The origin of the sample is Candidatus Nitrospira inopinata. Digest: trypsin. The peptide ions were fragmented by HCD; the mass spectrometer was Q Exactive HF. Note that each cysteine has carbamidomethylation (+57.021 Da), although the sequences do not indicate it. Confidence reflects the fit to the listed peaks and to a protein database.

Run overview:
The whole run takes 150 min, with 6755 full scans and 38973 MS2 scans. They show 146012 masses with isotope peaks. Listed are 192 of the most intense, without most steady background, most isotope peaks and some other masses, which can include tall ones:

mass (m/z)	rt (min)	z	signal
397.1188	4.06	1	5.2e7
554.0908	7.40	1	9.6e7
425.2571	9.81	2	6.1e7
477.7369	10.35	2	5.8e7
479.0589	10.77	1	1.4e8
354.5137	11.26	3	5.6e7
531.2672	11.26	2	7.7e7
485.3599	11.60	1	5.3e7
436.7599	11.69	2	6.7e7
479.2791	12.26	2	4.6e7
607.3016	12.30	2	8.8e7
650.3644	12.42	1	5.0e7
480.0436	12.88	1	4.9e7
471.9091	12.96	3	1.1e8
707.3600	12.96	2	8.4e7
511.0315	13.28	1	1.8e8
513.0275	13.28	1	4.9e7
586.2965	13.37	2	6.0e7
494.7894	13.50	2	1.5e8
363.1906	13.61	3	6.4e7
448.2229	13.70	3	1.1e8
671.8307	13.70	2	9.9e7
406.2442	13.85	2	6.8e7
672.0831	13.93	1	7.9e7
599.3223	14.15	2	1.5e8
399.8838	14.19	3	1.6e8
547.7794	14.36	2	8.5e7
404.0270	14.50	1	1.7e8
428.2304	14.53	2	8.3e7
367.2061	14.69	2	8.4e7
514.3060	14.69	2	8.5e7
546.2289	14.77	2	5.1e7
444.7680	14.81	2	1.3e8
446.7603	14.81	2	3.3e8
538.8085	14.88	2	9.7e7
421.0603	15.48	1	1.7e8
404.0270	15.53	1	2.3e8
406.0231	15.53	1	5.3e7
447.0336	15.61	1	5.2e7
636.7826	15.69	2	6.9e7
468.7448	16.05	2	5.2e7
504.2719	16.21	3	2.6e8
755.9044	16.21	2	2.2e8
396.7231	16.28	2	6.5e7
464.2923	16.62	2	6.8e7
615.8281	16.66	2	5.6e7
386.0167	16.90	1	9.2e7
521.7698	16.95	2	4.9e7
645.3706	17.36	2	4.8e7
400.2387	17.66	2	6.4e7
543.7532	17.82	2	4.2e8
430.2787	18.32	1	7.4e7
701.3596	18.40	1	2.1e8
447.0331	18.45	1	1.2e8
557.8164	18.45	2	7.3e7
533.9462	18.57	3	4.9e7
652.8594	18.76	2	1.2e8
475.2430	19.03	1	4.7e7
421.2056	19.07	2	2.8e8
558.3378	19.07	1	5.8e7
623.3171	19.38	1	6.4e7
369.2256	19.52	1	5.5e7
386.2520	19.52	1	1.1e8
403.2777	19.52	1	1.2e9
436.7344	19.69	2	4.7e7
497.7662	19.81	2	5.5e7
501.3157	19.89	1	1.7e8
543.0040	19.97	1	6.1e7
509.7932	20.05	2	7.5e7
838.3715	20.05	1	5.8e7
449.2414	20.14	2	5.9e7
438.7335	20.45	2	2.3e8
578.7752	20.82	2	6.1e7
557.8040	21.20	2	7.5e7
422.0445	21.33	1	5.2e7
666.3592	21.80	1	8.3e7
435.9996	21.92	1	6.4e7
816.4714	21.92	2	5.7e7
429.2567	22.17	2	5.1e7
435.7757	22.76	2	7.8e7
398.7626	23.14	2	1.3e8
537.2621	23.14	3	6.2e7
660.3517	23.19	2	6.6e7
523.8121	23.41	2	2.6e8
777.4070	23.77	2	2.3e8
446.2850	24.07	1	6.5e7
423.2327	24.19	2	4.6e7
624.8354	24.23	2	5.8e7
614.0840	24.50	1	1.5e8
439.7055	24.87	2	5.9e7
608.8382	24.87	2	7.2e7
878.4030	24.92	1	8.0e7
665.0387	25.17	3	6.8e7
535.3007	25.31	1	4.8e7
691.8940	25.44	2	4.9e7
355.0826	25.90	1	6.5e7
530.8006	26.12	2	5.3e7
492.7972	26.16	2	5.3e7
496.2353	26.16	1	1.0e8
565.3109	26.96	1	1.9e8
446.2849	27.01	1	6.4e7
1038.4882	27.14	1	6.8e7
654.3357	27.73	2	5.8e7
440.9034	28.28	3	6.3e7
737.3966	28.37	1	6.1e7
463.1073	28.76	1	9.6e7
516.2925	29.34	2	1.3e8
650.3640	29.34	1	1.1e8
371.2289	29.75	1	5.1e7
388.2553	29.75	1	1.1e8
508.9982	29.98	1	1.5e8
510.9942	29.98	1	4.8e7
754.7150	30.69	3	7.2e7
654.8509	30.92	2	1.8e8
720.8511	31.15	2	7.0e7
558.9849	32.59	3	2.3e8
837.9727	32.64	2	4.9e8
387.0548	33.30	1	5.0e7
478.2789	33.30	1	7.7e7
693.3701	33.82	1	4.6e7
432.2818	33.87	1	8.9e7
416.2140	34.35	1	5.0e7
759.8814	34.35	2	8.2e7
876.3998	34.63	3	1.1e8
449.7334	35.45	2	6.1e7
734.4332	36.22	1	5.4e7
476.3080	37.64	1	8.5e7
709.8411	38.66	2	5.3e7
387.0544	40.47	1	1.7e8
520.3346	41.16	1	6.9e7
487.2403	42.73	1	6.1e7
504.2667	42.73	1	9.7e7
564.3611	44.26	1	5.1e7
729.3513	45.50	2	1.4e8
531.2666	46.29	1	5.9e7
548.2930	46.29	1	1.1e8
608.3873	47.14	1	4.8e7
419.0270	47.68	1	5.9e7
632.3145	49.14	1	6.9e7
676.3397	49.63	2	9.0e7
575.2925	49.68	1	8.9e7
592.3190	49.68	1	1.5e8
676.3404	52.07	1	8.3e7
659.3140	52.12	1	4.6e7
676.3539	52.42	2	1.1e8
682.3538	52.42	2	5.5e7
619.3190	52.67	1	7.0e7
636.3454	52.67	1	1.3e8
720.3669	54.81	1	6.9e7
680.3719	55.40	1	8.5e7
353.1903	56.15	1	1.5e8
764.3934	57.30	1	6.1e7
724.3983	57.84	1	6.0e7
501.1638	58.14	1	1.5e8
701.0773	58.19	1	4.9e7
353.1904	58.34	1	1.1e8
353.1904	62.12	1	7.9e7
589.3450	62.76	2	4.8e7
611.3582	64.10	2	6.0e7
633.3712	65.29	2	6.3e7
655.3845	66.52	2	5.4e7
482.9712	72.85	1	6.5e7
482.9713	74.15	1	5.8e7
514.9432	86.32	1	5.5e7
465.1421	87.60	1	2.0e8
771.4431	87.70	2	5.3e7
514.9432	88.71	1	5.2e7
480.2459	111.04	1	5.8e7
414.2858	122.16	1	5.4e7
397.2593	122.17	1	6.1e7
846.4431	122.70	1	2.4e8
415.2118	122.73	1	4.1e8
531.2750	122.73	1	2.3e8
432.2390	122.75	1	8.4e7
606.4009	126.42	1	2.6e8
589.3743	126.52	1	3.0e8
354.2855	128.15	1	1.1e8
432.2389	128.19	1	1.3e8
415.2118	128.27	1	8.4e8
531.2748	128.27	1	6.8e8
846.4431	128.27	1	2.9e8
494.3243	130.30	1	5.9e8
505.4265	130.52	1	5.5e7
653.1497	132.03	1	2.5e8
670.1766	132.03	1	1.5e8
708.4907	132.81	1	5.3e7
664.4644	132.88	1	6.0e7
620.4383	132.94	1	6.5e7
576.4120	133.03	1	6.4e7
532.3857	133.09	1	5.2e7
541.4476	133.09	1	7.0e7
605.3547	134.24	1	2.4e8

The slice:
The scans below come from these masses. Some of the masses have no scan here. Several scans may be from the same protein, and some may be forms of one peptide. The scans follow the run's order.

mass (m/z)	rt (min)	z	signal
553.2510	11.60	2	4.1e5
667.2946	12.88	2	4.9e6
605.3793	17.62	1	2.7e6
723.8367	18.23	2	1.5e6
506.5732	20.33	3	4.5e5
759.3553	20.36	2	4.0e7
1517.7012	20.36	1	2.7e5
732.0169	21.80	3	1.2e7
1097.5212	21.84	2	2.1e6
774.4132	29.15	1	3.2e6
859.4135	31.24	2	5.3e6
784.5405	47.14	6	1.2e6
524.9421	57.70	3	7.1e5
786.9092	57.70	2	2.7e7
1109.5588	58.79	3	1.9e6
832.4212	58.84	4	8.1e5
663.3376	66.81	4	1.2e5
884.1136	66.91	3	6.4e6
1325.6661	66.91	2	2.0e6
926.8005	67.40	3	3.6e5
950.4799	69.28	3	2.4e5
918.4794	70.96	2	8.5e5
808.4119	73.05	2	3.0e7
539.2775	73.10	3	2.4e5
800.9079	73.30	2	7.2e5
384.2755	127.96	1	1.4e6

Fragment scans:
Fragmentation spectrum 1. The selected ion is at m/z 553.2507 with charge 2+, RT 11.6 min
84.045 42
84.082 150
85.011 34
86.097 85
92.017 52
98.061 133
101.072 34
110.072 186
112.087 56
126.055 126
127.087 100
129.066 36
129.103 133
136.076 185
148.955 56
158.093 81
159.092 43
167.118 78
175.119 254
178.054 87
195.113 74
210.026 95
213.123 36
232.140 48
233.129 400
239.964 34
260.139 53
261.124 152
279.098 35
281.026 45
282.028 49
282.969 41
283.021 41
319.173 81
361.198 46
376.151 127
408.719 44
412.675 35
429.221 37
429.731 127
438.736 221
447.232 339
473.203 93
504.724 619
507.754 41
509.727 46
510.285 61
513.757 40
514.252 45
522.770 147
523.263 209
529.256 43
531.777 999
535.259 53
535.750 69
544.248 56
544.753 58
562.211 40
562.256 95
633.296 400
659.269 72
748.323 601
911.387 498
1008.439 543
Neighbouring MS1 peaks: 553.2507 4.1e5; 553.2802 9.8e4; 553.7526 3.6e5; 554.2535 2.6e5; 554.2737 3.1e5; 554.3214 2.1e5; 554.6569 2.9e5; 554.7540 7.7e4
Assignments:
Q-NH3 immonium	84.045
Q immonium	101.072
R-NH3 immonium	112.087
Y immonium	136.076
y(1)-NH3	158.093
a(2)	167.118
y(1)	175.119
b(2)	195.113
y(2)	232.140
int. PY-CO	233.129
int. PY	261.124
int. YD	279.098
y(3)	319.173
int. PYD	376.151
y(4)-H2O	429.221
y(4)	447.232
b(4)	473.203
y(9)²⁺	504.724
y(5)	562.256
y(6)	633.296
b(6)	659.269
y(7)	748.323
y(8)	911.387
y(9)	1008.439
Leading candidate: PPYDADQSGR - very strong
Source protein: VPLPA-CTERM sorting domain-containing protein (NITINOP_0444, A0A0S4KLV6, Candidatus Nitrospira)

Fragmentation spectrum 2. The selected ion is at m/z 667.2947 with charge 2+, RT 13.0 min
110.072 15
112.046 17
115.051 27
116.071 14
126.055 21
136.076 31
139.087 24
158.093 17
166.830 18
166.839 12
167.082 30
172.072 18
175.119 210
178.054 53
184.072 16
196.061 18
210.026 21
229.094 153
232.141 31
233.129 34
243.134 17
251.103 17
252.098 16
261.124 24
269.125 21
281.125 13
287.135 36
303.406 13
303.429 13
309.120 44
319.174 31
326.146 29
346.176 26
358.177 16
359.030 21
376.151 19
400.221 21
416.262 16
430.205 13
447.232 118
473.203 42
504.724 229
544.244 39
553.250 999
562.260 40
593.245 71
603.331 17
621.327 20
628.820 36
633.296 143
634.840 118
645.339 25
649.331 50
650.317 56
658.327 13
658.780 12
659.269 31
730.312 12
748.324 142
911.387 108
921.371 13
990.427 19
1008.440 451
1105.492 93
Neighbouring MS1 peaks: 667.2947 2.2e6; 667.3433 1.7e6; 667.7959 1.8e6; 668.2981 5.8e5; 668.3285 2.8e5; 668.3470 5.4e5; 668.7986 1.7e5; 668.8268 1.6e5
Against scan 1, the neutral mass is about 228.09 Da heavier. Recurring here: that scan's y(3), y(4), y(5), y(6), y(7), y(8), y(9) and y(9)²⁺.
Assignments:
b(2)	115.051
Y immonium	136.076
y(1)-NH3	158.093
int. GN	172.072
y(1)	175.119
b(3)	229.094
y(2)	232.141
int. PY-CO	233.129
int. PY	261.124
int. GNP	269.125
b(4)-NH3	309.120
y(3)	319.174
b(4)	326.146
int. PPY	358.177
int. PYD	376.151
y(4)-NH3	430.205
y(4)	447.232
int. PPYD	473.203
y(9)²⁺	504.724
y(5)-H2O	544.244
y(10)²⁺	553.250
y(5)	562.260
y(6)	633.296
precursor-NH3²⁺	658.780
int. PPYDAD	659.269
y(7)-H2O	730.312
y(7)	748.324
y(8)	911.387
y(9)-H2O	990.427
y(9)	1008.440
y(10)	1105.492
Leading candidate: GGNPPYDADQSGR - very strong
Source protein: VPLPA-CTERM sorting domain-containing protein (NITINOP_0444, A0A0S4KLV6, Candidatus Nitrospira)

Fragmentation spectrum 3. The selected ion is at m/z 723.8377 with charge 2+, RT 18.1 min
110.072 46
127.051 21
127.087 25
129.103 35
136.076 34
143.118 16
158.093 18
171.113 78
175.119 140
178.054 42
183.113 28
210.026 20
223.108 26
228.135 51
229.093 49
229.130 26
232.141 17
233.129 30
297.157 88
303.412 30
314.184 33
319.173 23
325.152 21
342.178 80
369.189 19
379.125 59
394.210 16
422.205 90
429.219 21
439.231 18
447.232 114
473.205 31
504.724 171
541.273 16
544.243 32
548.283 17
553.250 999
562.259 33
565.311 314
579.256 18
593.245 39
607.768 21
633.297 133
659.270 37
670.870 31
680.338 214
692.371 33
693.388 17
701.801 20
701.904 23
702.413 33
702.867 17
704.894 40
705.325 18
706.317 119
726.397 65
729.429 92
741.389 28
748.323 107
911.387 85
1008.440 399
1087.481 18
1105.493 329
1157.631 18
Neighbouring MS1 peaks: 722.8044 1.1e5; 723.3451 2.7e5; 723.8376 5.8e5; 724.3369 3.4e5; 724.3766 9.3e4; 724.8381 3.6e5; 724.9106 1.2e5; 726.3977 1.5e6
Against scan 2, this peptide measures about 113.09 Da heavier. Recurring here: that scan's y(5), y(6), y(7), y(8), y(9), y(9)²⁺, y(10) and y(10)²⁺. Shifted by that mass: scan 2's b(2) to 228.135 (b(3) here), b(3) to 342.178 (b(4) here), b(4) to 439.231 (b(5) here).
Assignments:
Y immonium	136.076
a(2)	143.118
y(1)-NH3	158.093
b(2)	171.113
y(1)	175.119
b(3)	228.135
int. GGN	229.093
y(2)	232.141
a(4)	314.184
y(3)	319.173
b(4)-NH3	325.152
b(4)	342.178
b(5)-NH3	422.205
y(4)-H2O	429.219
b(5)	439.231
y(4)	447.232
int. PPYD	473.205
y(9)²⁺	504.724
y(5)-H2O	544.243
y(10)²⁺	553.250
y(5)	562.259
y(6)	633.297
int. PPYDAD	659.270
y(7)	748.323
y(8)	911.387
y(9)	1008.440
y(10)-H2O	1087.481
y(10)	1105.493
Leading candidate: LGGNPPYDADQSGR - very strong
Source protein: VPLPA-CTERM sorting domain-containing protein (NITINOP_0444, A0A0S4KLV6, Candidatus Nitrospira)

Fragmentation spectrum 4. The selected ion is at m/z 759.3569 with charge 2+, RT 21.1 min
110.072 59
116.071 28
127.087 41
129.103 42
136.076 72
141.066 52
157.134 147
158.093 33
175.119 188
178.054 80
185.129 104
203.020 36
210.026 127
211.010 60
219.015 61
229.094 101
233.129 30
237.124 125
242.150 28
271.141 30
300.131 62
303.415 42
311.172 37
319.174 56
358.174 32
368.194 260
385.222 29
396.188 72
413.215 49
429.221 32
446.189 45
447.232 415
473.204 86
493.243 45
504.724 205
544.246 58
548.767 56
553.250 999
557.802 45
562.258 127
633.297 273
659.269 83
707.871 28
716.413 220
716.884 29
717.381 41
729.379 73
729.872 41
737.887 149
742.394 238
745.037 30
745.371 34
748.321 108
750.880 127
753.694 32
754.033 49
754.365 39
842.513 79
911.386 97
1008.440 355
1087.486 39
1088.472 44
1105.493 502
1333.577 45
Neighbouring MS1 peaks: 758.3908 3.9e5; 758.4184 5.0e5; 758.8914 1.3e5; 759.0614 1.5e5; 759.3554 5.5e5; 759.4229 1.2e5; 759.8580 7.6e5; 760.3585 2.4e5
Against scan 3, the neutral mass is about 71.04 Da heavier. The peaks in common include that scan's y(5), y(6), y(7), y(8), y(9), y(9)²⁺, y(10) and y(10)²⁺. Shifted by that mass: that scan's b(2) to 242.150 (b(3) here), b(4) to 413.215 (b(5) here).
Assignments:
Y immonium	136.076
a(2)	157.134
y(1)-NH3	158.093
y(1)	175.119
b(2)	185.129
int. GGN	229.094
b(3)	242.150
y(3)	319.174
int. PPY	358.174
a(5)	385.222
b(5)-NH3	396.188
b(5)	413.215
y(4)-H2O	429.221
y(4)	447.232
int. PPYD	473.204
b(6)-NH3	493.243
y(9)²⁺	504.724
y(5)-H2O	544.246
y(10)²⁺	553.250
y(5)	562.258
y(6)	633.297
int. PPYDAD	659.269
y(7)	748.321
y(8)	911.386
y(9)	1008.440
y(10)-H2O	1087.486
y(10)-NH3	1088.472
y(10)	1105.493
y(13)	1333.577
Leading candidate: ALGGNPPYDADQSGR - very strong
Source protein: VPLPA-CTERM sorting domain-containing protein (NITINOP_0444, A0A0S4KLV6, Candidatus Nitrospira)

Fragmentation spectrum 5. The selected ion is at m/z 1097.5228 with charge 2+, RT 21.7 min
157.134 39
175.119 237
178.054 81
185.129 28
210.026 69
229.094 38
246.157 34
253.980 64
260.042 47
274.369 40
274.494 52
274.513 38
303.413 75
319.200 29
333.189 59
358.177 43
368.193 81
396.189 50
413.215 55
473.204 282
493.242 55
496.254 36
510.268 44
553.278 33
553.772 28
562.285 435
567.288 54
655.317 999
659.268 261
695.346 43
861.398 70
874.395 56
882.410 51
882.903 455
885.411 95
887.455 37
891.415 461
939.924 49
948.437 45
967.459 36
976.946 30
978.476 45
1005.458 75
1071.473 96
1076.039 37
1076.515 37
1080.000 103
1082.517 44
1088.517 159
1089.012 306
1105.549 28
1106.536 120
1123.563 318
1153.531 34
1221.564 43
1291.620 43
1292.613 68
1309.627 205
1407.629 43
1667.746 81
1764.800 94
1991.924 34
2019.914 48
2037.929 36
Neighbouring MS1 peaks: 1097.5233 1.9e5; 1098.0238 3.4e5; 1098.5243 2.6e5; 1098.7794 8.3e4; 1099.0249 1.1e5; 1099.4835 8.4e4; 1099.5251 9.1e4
Against scan 4, this peptide measures about 676.33 Da heavier. The peaks in common include that scan's b(2), b(5) and y(1). Moved by the same mass, divided by the ion's charge: that scan's y(4) to 1123.563 (y(10) here), y(6) to 1309.627 (y(12) here), y(10)²⁺ to 891.415 (y(16)²⁺ here).
Assignments:
a(2)	157.134
y(1)	175.119
b(2)	185.129
int. GGN	229.094
y(2)	246.157
y(3)	333.189
int. PPY	358.177
b(5)-NH3	396.189
b(5)	413.215
int. PPYD	473.204
b(6)-NH3	493.242
y(4)	496.254
b(6)	510.268
y(10)-H2O²⁺	553.278
y(10)-NH3²⁺	553.772
y(10)²⁺	562.285
y(5)	567.288
y(12)²⁺	655.317
int. PPYDAD	659.268
y(6)	695.346
y(16)-H2O²⁺	882.410
y(16)-NH3²⁺	882.903
b(9)	885.411
y(16)²⁺	891.415
y(17)-NH3²⁺	939.924
y(17)²⁺	948.437
y(18)²⁺	976.946
y(9)-NH3	978.476
y(19)²⁺	1005.458
b(11)	1071.473
precursor-H2O²⁺	1088.517
precursor-NH3²⁺	1089.012
y(10)-H2O	1105.549
y(10)-NH3	1106.536
y(10)	1123.563
y(11)-NH3	1221.564
y(12)-H2O	1291.620
y(12)-H2O iso1	1292.613
y(12)	1309.627
y(13)-NH3	1407.629
y(15)-NH3	1667.746
y(16)-NH3	1764.800
a(20)	1991.924
b(20)	2019.914
Leading candidate: ALGGNPPYDADQSGRQAYSAR - very strong
Source protein: VPLPA-CTERM sorting domain-containing protein (NITINOP_0444, A0A0S4KLV6, Candidatus Nitrospira)

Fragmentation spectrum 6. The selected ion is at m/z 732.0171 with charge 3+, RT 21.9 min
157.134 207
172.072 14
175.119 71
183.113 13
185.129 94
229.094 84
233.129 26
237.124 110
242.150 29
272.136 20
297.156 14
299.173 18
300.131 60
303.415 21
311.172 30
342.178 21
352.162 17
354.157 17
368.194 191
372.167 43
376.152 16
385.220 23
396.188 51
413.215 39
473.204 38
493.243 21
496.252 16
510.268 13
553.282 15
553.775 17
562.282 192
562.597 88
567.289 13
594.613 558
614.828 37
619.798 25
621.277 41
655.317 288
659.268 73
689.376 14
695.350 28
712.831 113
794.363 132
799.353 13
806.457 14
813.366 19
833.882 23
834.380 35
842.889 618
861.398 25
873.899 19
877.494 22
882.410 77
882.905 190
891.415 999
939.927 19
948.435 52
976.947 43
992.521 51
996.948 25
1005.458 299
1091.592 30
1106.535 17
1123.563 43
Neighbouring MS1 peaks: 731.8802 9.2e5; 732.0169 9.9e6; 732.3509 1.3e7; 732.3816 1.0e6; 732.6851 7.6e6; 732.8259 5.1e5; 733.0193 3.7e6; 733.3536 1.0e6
The same neutral mass as scan 5, in a different charge state and at about the same time. Recurring here: scan 5's y(6), y(10), y(10)²⁺, y(12)²⁺, y(16)²⁺, y(17)²⁺, y(18)²⁺ and y(19)²⁺.
Assignments:
a(2)	157.134
int. GN	172.072
y(1)	175.119
b(2)	185.129
int. GGN	229.094
b(3)	242.150
b(4)	299.173
int. LGGN	342.178
int. PYD	376.152
a(5)	385.220
b(5)-NH3	396.188
b(5)	413.215
int. PPYD	473.204
b(6)-NH3	493.243
y(4)	496.252
b(6)	510.268
y(10)-H2O²⁺	553.282
y(10)-NH3²⁺	553.775
y(10)²⁺	562.282
y(5)	567.289
y(11)²⁺	619.798
y(12)²⁺	655.317
int. PPYDAD	659.268
y(6)	695.350
y(13)²⁺	712.831
y(14)²⁺	794.363
y(15)-H2O²⁺	833.882
y(15)-NH3²⁺	834.380
y(15)²⁺	842.889
y(16)-H2O²⁺	882.410
y(16)-NH3²⁺	882.905
y(16)²⁺	891.415
y(17)-NH3²⁺	939.927
y(17)²⁺	948.435
y(18)²⁺	976.947
y(19)-NH3²⁺	996.948
y(19)²⁺	1005.458
y(10)-NH3	1106.535
y(10)	1123.563
Leading candidate: ALGGNPPYDADQSGRQAYSAR - very strong
Source protein: VPLPA-CTERM sorting domain-containing protein (NITINOP_0444, A0A0S4KLV6, Candidatus Nitrospira)

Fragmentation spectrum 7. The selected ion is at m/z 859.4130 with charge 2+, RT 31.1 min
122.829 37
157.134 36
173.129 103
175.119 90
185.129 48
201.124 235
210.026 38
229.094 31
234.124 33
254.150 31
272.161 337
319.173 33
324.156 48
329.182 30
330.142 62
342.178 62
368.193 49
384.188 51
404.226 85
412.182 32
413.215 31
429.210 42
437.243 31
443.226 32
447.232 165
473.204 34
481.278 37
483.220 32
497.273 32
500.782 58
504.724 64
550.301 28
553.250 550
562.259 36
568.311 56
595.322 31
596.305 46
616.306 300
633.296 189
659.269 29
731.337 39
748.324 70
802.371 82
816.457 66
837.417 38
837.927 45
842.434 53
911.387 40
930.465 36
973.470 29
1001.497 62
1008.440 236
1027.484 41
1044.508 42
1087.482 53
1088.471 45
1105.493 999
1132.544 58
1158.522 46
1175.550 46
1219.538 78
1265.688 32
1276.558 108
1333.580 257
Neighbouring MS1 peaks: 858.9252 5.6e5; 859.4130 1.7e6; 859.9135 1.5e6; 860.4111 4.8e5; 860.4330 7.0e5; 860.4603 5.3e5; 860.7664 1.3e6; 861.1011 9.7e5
Compared with scan 4, the neutral mass is about 200.11 Da heavier. Shared peaks include that scan's y(6), y(7), y(8), y(9), y(9)²⁺, y(10), y(10)²⁺ and y(13).
Assignments:
int. LA-CO	157.134
a(2)	173.129
y(1)	175.119
int. LA	185.129
b(2)	201.124
int. GGN	229.094
b(3)-H2O	254.150
b(3)	272.161
y(3)	319.173
int. LGGN	342.178
y(4)	447.232
int. PPYD	473.204
b(6)-H2O	481.278
y(9)²⁺	504.724
y(10)²⁺	553.250
y(5)	562.259
b(7)-H2O	595.322
b(7)-NH3	596.305
y(6)	633.296
int. PPYDAD	659.269
y(7)	748.324
y(8)	911.387
y(9)	1008.440
y(10)-H2O	1087.482
y(10)-NH3	1088.471
y(10)	1105.493
y(11)	1219.538
y(12)	1276.558
y(13)	1333.580
Leading candidate: SLALGGNPPYDADQSGR - very strong
Source protein: VPLPA-CTERM sorting domain-containing protein (NITINOP_0444, A0A0S4KLV6, Candidatus Nitrospira)

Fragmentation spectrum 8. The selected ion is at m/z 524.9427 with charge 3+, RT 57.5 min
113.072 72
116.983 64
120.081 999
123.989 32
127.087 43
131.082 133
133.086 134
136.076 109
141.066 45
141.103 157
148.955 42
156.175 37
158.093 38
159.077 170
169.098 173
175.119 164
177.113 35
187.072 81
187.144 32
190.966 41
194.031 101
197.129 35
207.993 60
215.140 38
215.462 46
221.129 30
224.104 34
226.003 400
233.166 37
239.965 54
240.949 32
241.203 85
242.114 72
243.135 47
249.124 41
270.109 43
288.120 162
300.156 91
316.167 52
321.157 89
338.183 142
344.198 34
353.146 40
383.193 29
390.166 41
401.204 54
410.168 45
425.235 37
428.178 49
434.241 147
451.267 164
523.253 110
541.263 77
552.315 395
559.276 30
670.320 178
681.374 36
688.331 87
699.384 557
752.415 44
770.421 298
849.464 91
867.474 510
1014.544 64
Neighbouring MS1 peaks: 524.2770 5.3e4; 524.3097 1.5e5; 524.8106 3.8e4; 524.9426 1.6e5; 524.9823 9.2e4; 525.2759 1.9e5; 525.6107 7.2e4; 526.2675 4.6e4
Assignments:
F immonium	120.081
a(2)	131.082
Y immonium	136.076
b(2)-H2O	141.066
int. PA-CO	141.103
y(1)-NH3	158.093
b(2)	159.077
int. PA	169.098
y(1)	175.119
int. GE	187.072
int. TL-CO	187.144
int. TL-H2O	197.129
int. TL	215.140
int. FT-CO	221.129
b(3)-H2O	242.114
int. EL	243.135
int. FT	249.124
int. TGE-H2O	270.109
int. TGE	288.120
int. GEL	300.156
int. FPA	316.167
y(2)-NH3	321.157
y(2)	338.183
int. TGEL	401.204
y(7)-H2O²⁺	425.235
b(5)-H2O	428.178
y(7)²⁺	434.241
y(3)	451.267
b(6)-H2O	541.263
y(4)	552.315
b(6)	559.276
y(5)-H2O	681.374
b(7)-H2O	688.331
y(5)	699.384
y(6)-H2O	752.415
y(6)	770.421
y(7)-H2O	849.464
y(7)	867.474
y(8)	1014.544
Leading candidate: GTTGELFPAFTLYR - very strong
Source protein: VPLPA-CTERM sorting domain-containing protein (NITINOP_0444, A0A0S4KLV6, Candidatus Nitrospira)

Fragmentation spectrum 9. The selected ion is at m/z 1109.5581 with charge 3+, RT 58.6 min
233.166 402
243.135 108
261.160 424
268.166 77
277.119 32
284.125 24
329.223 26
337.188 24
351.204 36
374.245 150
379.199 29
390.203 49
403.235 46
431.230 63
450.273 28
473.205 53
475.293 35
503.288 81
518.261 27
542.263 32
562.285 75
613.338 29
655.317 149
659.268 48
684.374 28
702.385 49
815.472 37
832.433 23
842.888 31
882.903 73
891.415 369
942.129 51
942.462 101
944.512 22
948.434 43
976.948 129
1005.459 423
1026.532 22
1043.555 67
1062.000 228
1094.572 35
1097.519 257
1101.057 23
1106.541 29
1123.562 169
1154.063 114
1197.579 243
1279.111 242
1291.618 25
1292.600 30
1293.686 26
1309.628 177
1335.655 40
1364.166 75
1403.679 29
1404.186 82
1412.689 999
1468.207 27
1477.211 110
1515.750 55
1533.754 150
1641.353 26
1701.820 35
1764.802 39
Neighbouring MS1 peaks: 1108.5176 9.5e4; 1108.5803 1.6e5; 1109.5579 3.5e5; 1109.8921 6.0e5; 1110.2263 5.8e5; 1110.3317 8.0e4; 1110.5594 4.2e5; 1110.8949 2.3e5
Relative to scan 5, this peptide measures about 1132.62 Da heavier. Shared peaks include scan 5's y(10), y(10)²⁺, y(12), y(12)²⁺, y(16)²⁺, y(17)²⁺, y(18)²⁺ and y(19)²⁺.
Assignments:
a(2)	233.166
int. LE	243.135
b(2)	261.160
int. PGL	268.166
int. EPG	284.125
b(3)	374.245
int. PGLY	431.230
int. PPYD	473.205
a(4)	475.293
b(4)	503.288
int. PGLYS	518.261
y(10)²⁺	562.285
y(12)²⁺	655.317
int. PPYDAD	659.268
y(15)²⁺	842.888
y(16)-NH3²⁺	882.903
y(16)²⁺	891.415
y(17)²⁺	948.434
y(18)²⁺	976.948
y(19)²⁺	1005.459
y(20)²⁺	1062.000
y(21)²⁺	1097.519
y(10)-NH3	1106.541
y(10)	1123.562
y(22)²⁺	1154.063
y(23)²⁺	1197.579
y(24)²⁺	1279.111
y(12)-H2O	1291.618
y(12)-NH3	1292.600
y(12)	1309.628
y(25)²⁺	1335.655
y(26)²⁺	1364.166
y(27)-H2O²⁺	1403.679
y(27)-NH3²⁺	1404.186
y(27)²⁺	1412.689
y(28)-H2O²⁺	1468.207
y(28)²⁺	1477.211
y(29)²⁺	1533.754
y(16)-NH3	1764.802
Leading candidate: FILEPGLYSLALGGNPPYDADQSGRQAYSAR - very strong
Source protein: VPLPA-CTERM sorting domain-containing protein (NITINOP_0444, A0A0S4KLV6, Candidatus Nitrospira)

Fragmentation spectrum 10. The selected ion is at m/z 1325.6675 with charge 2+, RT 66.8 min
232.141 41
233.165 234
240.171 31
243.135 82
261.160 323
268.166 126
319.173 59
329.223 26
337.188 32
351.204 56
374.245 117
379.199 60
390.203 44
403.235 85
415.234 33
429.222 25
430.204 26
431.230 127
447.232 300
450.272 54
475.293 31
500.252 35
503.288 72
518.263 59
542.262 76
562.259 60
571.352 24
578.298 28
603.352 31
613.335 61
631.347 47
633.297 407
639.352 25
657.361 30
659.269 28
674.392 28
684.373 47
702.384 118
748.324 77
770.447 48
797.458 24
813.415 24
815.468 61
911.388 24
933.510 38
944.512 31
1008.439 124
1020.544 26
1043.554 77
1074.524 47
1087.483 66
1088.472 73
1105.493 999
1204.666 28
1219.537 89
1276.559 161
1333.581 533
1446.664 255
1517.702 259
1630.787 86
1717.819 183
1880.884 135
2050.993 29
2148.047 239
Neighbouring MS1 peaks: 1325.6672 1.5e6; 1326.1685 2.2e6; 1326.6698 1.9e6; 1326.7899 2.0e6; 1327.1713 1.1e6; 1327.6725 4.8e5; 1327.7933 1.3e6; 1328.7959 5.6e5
Against scan 9, the neutral mass is about 676.33 Da lighter. Shared peaks include that scan's b(2), b(3) and b(4). Shifted by that mass, divided by the ion's charge: scan 9's y(10) to 447.232 (y(4) here), y(12) to 633.297 (y(6) here), y(27)²⁺ to 1074.524 (y(21)²⁺ here).
Assignments:
y(2)	232.141
a(2)	233.165
int. LE	243.135
b(2)	261.160
int. PGL	268.166
y(3)	319.173
b(3)	374.245
y(4)-H2O	429.222
y(4)-NH3	430.204
int. PGLY	431.230
y(4)	447.232
a(4)	475.293
b(4)	503.288
int. PGLYS	518.263
y(5)	562.259
int. PGLYSL	631.347
y(6)	633.297
b(6)-H2O	639.352
b(6)	657.361
int. PPYDAD	659.269
y(7)	748.324
b(7)	770.447
y(8)	911.388
b(8)	933.510
y(9)	1008.439
b(9)	1020.544
y(21)²⁺	1074.524
y(10)-H2O	1087.483
y(10)-NH3	1088.472
y(10)	1105.493
b(11)	1204.666
y(11)	1219.537
y(12)	1276.559
y(13)	1333.581
y(14)	1446.664
y(15)	1517.702
y(16)	1630.787
y(17)	1717.819
y(18)	1880.884
y(20)	2050.993
y(21)	2148.047
Leading candidate: FILEPGLYSLALGGNPPYDADQSGR - very strong
Source protein: VPLPA-CTERM sorting domain-containing protein (NITINOP_0444, A0A0S4KLV6, Candidatus Nitrospira)

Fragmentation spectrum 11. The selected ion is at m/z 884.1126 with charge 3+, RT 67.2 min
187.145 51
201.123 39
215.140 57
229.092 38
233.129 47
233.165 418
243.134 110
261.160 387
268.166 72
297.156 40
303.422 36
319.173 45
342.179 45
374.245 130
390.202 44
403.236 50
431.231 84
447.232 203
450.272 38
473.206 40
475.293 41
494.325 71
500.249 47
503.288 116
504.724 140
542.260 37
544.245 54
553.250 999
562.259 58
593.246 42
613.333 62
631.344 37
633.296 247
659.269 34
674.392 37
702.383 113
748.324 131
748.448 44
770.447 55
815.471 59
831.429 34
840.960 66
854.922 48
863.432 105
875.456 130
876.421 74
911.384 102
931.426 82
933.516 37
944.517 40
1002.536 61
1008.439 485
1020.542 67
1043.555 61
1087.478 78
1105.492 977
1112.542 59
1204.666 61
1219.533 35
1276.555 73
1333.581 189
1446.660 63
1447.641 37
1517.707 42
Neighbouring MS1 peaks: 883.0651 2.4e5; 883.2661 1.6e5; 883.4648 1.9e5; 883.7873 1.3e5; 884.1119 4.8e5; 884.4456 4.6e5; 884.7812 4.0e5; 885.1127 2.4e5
The same neutral mass as scan 10, in a different charge state and at about the same time. Shared peaks include that scan's y(8), y(9), y(10), y(11), y(12), y(13), y(14) and y(15).
Assignments:
int. SL	201.123
int. LE-CO	215.140
int. GGN	229.092
a(2)	233.165
int. LE	243.134
b(2)	261.160
int. PGL	268.166
y(3)	319.173
int. LGGN	342.179
b(3)	374.245
int. PGLY	431.231
y(4)	447.232
int. PPYD	473.206
a(4)	475.293
b(4)	503.288
y(9)²⁺	504.724
y(5)-H2O	544.245
y(10)²⁺	553.250
y(5)	562.259
int. PGLYSL	631.344
y(6)	633.296
int. PPYDAD	659.269
y(7)	748.324
b(7)	770.447
y(8)	911.384
b(8)	933.516
b(9)-H2O	1002.536
y(9)	1008.439
b(9)	1020.542
y(10)-H2O	1087.478
y(10)	1105.492
b(11)	1204.666
y(11)	1219.533
y(12)	1276.555
y(13)	1333.581
y(14)	1446.660
y(15)	1517.707
Leading candidate: FILEPGLYSLALGGNPPYDADQSGR - very strong
Source protein: VPLPA-CTERM sorting domain-containing protein (NITINOP_0444, A0A0S4KLV6, Candidatus Nitrospira)

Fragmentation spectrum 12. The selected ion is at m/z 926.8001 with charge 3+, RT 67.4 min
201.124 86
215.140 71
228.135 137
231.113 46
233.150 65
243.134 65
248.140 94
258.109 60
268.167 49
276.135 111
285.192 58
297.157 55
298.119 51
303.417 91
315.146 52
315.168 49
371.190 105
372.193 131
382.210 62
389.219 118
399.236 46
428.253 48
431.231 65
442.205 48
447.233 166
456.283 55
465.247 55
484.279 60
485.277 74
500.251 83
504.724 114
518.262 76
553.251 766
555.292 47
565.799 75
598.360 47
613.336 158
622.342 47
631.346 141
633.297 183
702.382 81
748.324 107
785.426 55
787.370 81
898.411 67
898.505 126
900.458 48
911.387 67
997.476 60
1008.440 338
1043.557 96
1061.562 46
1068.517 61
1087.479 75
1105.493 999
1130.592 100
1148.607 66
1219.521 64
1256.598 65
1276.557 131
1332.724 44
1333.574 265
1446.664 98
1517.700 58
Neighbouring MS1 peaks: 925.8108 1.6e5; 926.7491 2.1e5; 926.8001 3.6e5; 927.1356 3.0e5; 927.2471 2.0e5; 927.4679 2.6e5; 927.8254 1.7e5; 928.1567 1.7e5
Relative to scan 10, the neutral mass is about 128.06 Da heavier. The peaks in common include scan 10's y(7), y(8), y(9), y(10), y(12), y(13), y(14) and y(15). Moved by the same mass: scan 10's b(2) to 389.219 (b(3) here), b(4) to 631.346 (b(5) here), b(6) to 785.426 (b(7) here), b(7) to 898.505 (b(8) here), b(8) to 1061.562 (b(9) here).
Assignments:
int. SL	201.124
int. LE-CO	215.140
int. LGG	228.135
int. LE	243.134
a(2)	248.140
int. PGL	268.167
b(2)	276.135
b(3)-NH3	372.193
b(3)	389.219
int. PGLY	431.231
y(4)	447.233
b(4)-NH3	485.277
y(9)²⁺	504.724
int. PGLYS	518.262
y(10)²⁺	553.251
b(5)-H2O	613.336
b(5)	631.346
y(6)	633.297
y(7)	748.324
b(7)	785.426
b(8)	898.505
y(8)	911.387
y(9)	1008.440
b(9)-H2O	1043.557
b(9)	1061.562
y(10)-H2O	1087.479
y(10)	1105.493
b(10)-H2O	1130.592
b(10)	1148.607
y(12)	1276.557
b(12)	1332.724
y(13)	1333.574
y(14)	1446.664
y(15)	1517.700
Leading candidate: QFILEPGLYSLALGGNPPYDADQSGR - very strong
Source protein: VPLPA-CTERM sorting domain-containing protein (NITINOP_0444, A0A0S4KLV6, Candidatus Nitrospira)

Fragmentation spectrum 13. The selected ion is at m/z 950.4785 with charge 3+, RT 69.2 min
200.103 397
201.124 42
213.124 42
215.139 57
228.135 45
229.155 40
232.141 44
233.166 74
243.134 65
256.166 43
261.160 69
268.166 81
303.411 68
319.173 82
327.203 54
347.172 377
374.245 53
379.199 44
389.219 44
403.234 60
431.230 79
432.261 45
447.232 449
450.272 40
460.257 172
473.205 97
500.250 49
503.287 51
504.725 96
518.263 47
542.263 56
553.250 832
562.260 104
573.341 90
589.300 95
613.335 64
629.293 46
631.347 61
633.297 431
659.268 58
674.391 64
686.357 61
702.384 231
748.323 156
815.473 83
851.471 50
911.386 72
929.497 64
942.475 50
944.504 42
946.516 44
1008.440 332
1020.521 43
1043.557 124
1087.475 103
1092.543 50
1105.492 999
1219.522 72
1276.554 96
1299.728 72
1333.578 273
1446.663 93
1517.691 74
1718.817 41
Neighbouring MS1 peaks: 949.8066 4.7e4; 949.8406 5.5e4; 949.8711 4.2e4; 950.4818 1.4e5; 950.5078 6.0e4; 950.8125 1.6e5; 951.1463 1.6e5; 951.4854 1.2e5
Against scan 12, this peptide measures about 71.04 Da heavier. The peaks in common include scan 12's y(9), y(9)²⁺, y(10), y(10)²⁺, y(12), y(13), y(14) and y(15). Shifted by that mass: that scan's b(2) to 347.172 (b(3) here), b(3) to 460.257 (b(4) here), b(5) to 702.384 (b(6) here).
Assignments:
b(2)	200.103
int. SL	201.124
int. LE-CO	215.139
int. LGG	228.135
y(2)	232.141
int. FI-CO	233.166
int. LE	243.134
int. FI	261.160
int. PGL	268.166
y(3)	319.173
b(3)	347.172
int. FIL	374.245
int. QFI	389.219
int. PGLY	431.230
a(4)	432.261
y(4)	447.232
b(4)	460.257
int. PPYD	473.205
int. FILE	503.287
y(9)²⁺	504.725
int. PGLYS	518.263
y(10)²⁺	553.250
y(5)	562.260
b(5)	573.341
int. PGLYSL	631.347
y(6)	633.297
int. PPYDAD	659.268
a(6)	674.391
b(6)	702.384
y(7)	748.323
y(8)	911.386
y(9)	1008.440
y(10)-H2O	1087.475
y(10)	1105.492
y(12)	1276.554
y(13)	1333.578
y(14)	1446.663
y(15)	1517.691
Leading candidate: AQFILEPGLYSLALGGNPPYDADQSGR - very strong
Source protein: VPLPA-CTERM sorting domain-containing protein (NITINOP_0444, A0A0S4KLV6, Candidatus Nitrospira)

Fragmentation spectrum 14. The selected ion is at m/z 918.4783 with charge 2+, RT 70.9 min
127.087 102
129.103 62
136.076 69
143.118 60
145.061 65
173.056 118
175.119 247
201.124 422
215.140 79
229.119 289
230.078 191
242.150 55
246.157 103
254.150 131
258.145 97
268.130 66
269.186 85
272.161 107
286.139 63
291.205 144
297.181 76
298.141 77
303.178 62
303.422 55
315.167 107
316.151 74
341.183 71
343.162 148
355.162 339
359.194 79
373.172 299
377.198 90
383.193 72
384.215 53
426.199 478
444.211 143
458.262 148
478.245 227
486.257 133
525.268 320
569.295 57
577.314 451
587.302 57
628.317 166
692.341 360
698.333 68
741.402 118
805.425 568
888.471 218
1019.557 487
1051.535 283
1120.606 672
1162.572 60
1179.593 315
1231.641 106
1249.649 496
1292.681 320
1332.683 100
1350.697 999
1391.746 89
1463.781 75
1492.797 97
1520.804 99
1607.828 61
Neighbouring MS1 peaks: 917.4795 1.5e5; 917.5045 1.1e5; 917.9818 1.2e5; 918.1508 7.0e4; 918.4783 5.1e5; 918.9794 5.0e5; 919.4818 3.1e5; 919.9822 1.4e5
Assignments:
int. SG	145.061
y(1)	175.119
a(2)	201.124
int. LT	215.140
b(2)	229.119
y(2)	246.157
int. GLT-H2O	254.150
int. LSG	258.145
int. GLT	272.161
b(3)-H2O	298.141
b(3)	316.151
b(4)-H2O	355.162
int. SGLT	359.194
b(4)	373.172
y(3)	377.198
a(5)	458.262
y(4)	478.245
b(5)	486.257
b(6)-H2O	569.295
y(5)	577.314
b(6)	587.302
y(6)	692.341
b(7)-H2O	698.333
y(7)	805.425
y(9)	1019.557
y(10)	1120.606
y(11)-H2O	1231.641
y(11)	1249.649
y(12)-H2O	1332.683
y(12)	1350.697
y(13)	1463.781
y(14)	1520.804
y(15)	1607.828
Leading candidate: DLSGLTETTILDVTMAR - very strong
Source protein: VPLPA-CTERM sorting domain-containing protein (NITINOP_0444, A0A0S4KLV6, Candidatus Nitrospira)

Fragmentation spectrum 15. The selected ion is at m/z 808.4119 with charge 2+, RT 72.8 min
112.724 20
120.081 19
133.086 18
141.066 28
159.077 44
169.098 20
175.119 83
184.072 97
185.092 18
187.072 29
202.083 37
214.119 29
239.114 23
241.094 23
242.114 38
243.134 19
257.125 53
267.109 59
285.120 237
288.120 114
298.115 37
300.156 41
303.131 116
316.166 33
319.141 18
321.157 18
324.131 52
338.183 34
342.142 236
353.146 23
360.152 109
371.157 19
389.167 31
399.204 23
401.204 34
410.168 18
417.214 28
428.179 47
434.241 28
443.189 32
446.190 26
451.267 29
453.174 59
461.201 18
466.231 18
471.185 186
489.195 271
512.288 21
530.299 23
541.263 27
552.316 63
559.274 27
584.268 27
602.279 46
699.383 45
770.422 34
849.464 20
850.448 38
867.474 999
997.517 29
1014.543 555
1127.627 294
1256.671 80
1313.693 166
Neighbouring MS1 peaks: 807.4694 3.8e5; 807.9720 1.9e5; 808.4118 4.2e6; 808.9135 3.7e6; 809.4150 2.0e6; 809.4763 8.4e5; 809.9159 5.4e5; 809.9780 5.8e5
Against scan 8, this peptide measures about 43.00 Da heavier. Shared peaks include that scan's y(2), y(3), y(4), y(5), y(6), y(7), y(7)²⁺ and y(8). Moved by the same mass: scan 8's b(2) to 202.083, b(6) to 602.279.
Assignments:
F immonium	120.081
int. TG-H2O	141.066
int. TG	159.077
int. PA	169.098
y(1)	175.119
b(2)-H2O	184.072
int. GE	187.072
b(2)	202.083
int. EL	243.134
b(3)-H2O	285.120
int. TGE	288.120
int. GEL	300.156
b(3)	303.131
int. FPA	316.166
y(2)-NH3	321.157
y(2)	338.183
b(4)-H2O	342.142
b(4)	360.152
int. TTGE	389.167
int. TGEL	401.204
int. PAFT	417.214
y(7)²⁺	434.241
y(3)	451.267
a(5)	461.201
b(5)-H2O	471.185
b(5)	489.195
int. PAFTL	530.299
y(4)	552.316
b(6)-H2O	584.268
b(6)	602.279
y(5)	699.383
y(6)	770.422
y(7)-H2O	849.464
y(7)-NH3	850.448
y(7)	867.474
y(8)-NH3	997.517
y(8)	1014.543
y(9)	1127.627
y(10)	1256.671
y(11)	1313.693
Leading candidate: (carb)-GTTGELFPAFTLYR - strong
Source protein: VPLPA-CTERM sorting domain-containing protein (NITINOP_0444, A0A0S4KLV6, Candidatus Nitrospira)

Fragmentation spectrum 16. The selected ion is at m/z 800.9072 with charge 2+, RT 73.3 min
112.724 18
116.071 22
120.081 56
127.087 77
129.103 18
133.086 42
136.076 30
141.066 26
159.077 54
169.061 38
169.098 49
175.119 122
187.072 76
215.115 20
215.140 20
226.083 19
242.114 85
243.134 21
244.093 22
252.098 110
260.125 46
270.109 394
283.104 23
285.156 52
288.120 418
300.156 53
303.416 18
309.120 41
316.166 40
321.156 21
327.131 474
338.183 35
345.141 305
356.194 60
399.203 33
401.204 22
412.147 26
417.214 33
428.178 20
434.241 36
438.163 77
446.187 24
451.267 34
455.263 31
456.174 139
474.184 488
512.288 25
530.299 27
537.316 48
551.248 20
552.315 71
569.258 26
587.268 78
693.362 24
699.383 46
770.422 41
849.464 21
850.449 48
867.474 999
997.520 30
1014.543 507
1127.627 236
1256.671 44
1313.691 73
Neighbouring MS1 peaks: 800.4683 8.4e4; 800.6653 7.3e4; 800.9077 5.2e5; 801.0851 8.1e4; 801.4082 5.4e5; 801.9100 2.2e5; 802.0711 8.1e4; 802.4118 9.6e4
Relative to scan 8, this peptide measures about 27.99 Da heavier. Recurring here: scan 8's y(2), y(3), y(4), y(5), y(6), y(7), y(7)²⁺ and y(8). Shifted by that mass: scan 8's b(2) to 187.072, b(6) to 587.268.
Assignments:
F immonium	120.081
Y immonium	136.076
a(2)	159.077
b(2)-H2O	169.061
int. PA	169.098
y(1)	175.119
b(2)	187.072
int. TL	215.140
int. EL	243.134
a(3)	260.125
b(3)-H2O	270.109
b(3)	288.120
int. GEL	300.156
int. FPA	316.166
y(2)-NH3	321.156
b(4)-H2O	327.131
y(2)	338.183
b(4)	345.141
int. TGEL	401.204
int. PAFT	417.214
y(7)²⁺	434.241
a(5)	446.187
y(3)	451.267
b(5)-H2O	456.174
b(5)	474.184
int. PAFTL	530.299
y(4)	552.315
b(6)-H2O	569.258
b(6)	587.268
int. PAFTLY	693.362
y(5)	699.383
y(6)	770.422
y(7)-H2O	849.464
y(7)-NH3	850.449
y(7)	867.474
y(8)-NH3	997.520
y(8)	1014.543
y(9)	1127.627
y(10)	1256.671
y(11)	1313.691
Leading candidate: (fo)-GTTGELFPAFTLYR - strong
Source protein: VPLPA-CTERM sorting domain-containing protein (NITINOP_0444, A0A0S4KLV6, Candidatus Nitrospira)

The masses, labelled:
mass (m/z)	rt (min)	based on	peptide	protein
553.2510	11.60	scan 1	PPYDADQSGR	VPLPA-CTERM sorting domain-containing protein (A0A0S4KLV6)
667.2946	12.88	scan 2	GGNPPYDADQSGR	VPLPA-CTERM sorting domain-containing protein (A0A0S4KLV6)
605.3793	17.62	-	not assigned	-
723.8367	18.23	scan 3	LGGNPPYDADQSGR	VPLPA-CTERM sorting domain-containing protein (A0A0S4KLV6)
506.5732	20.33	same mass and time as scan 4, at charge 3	ALGGNPPYDADQSGR	VPLPA-CTERM sorting domain-containing protein (A0A0S4KLV6)
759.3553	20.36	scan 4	ALGGNPPYDADQSGR	VPLPA-CTERM sorting domain-containing protein (A0A0S4KLV6)
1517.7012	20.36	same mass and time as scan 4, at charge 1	ALGGNPPYDADQSGR	VPLPA-CTERM sorting domain-containing protein (A0A0S4KLV6)
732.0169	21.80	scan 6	ALGGNPPYDADQSGRQAYSAR	VPLPA-CTERM sorting domain-containing protein (A0A0S4KLV6)
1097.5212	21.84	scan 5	ALGGNPPYDADQSGRQAYSAR	VPLPA-CTERM sorting domain-containing protein (A0A0S4KLV6)
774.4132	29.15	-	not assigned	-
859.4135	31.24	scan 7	SLALGGNPPYDADQSGR	VPLPA-CTERM sorting domain-containing protein (A0A0S4KLV6)
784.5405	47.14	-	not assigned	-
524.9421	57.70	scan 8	GTTGELFPAFTLYR	VPLPA-CTERM sorting domain-containing protein (A0A0S4KLV6)
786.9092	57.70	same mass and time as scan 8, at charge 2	GTTGELFPAFTLYR	VPLPA-CTERM sorting domain-containing protein (A0A0S4KLV6)
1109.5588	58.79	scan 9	FILEPGLYSLALGGNPPYDADQSGRQAYSAR	VPLPA-CTERM sorting domain-containing protein (A0A0S4KLV6)
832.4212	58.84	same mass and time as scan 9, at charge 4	FILEPGLYSLALGGNPPYDADQSGRQAYSAR	VPLPA-CTERM sorting domain-containing protein (A0A0S4KLV6)
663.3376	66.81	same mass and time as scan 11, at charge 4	FILEPGLYSLALGGNPPYDADQSGR	VPLPA-CTERM sorting domain-containing protein (A0A0S4KLV6)
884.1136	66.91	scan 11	FILEPGLYSLALGGNPPYDADQSGR	VPLPA-CTERM sorting domain-containing protein (A0A0S4KLV6)
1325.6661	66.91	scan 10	FILEPGLYSLALGGNPPYDADQSGR	VPLPA-CTERM sorting domain-containing protein (A0A0S4KLV6)
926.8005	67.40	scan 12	QFILEPGLYSLALGGNPPYDADQSGR	VPLPA-CTERM sorting domain-containing protein (A0A0S4KLV6)
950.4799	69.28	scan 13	AQFILEPGLYSLALGGNPPYDADQSGR	VPLPA-CTERM sorting domain-containing protein (A0A0S4KLV6)
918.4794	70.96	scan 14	DLSGLTETTILDVTMAR	VPLPA-CTERM sorting domain-containing protein (A0A0S4KLV6)
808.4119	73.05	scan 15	(carb)-GTTGELFPAFTLYR	VPLPA-CTERM sorting domain-containing protein (A0A0S4KLV6)
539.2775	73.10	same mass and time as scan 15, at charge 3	(carb)-GTTGELFPAFTLYR	VPLPA-CTERM sorting domain-containing protein (A0A0S4KLV6)
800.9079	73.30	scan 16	(fo)-GTTGELFPAFTLYR	VPLPA-CTERM sorting domain-containing protein (A0A0S4KLV6)
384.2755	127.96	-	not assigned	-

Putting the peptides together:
- Scans 1, 2, 3, 4, 5, 6, 7, 8, 9, 10, 11, 12, 13, 14, 15 and 16: 12 peptides of VPLPA-CTERM sorting domain-containing protein (NITINOP_0444, A0A0S4KLV6, Candidatus Nitrospira). These scans cover residues 95-125 and 175-207 of its 241 residues.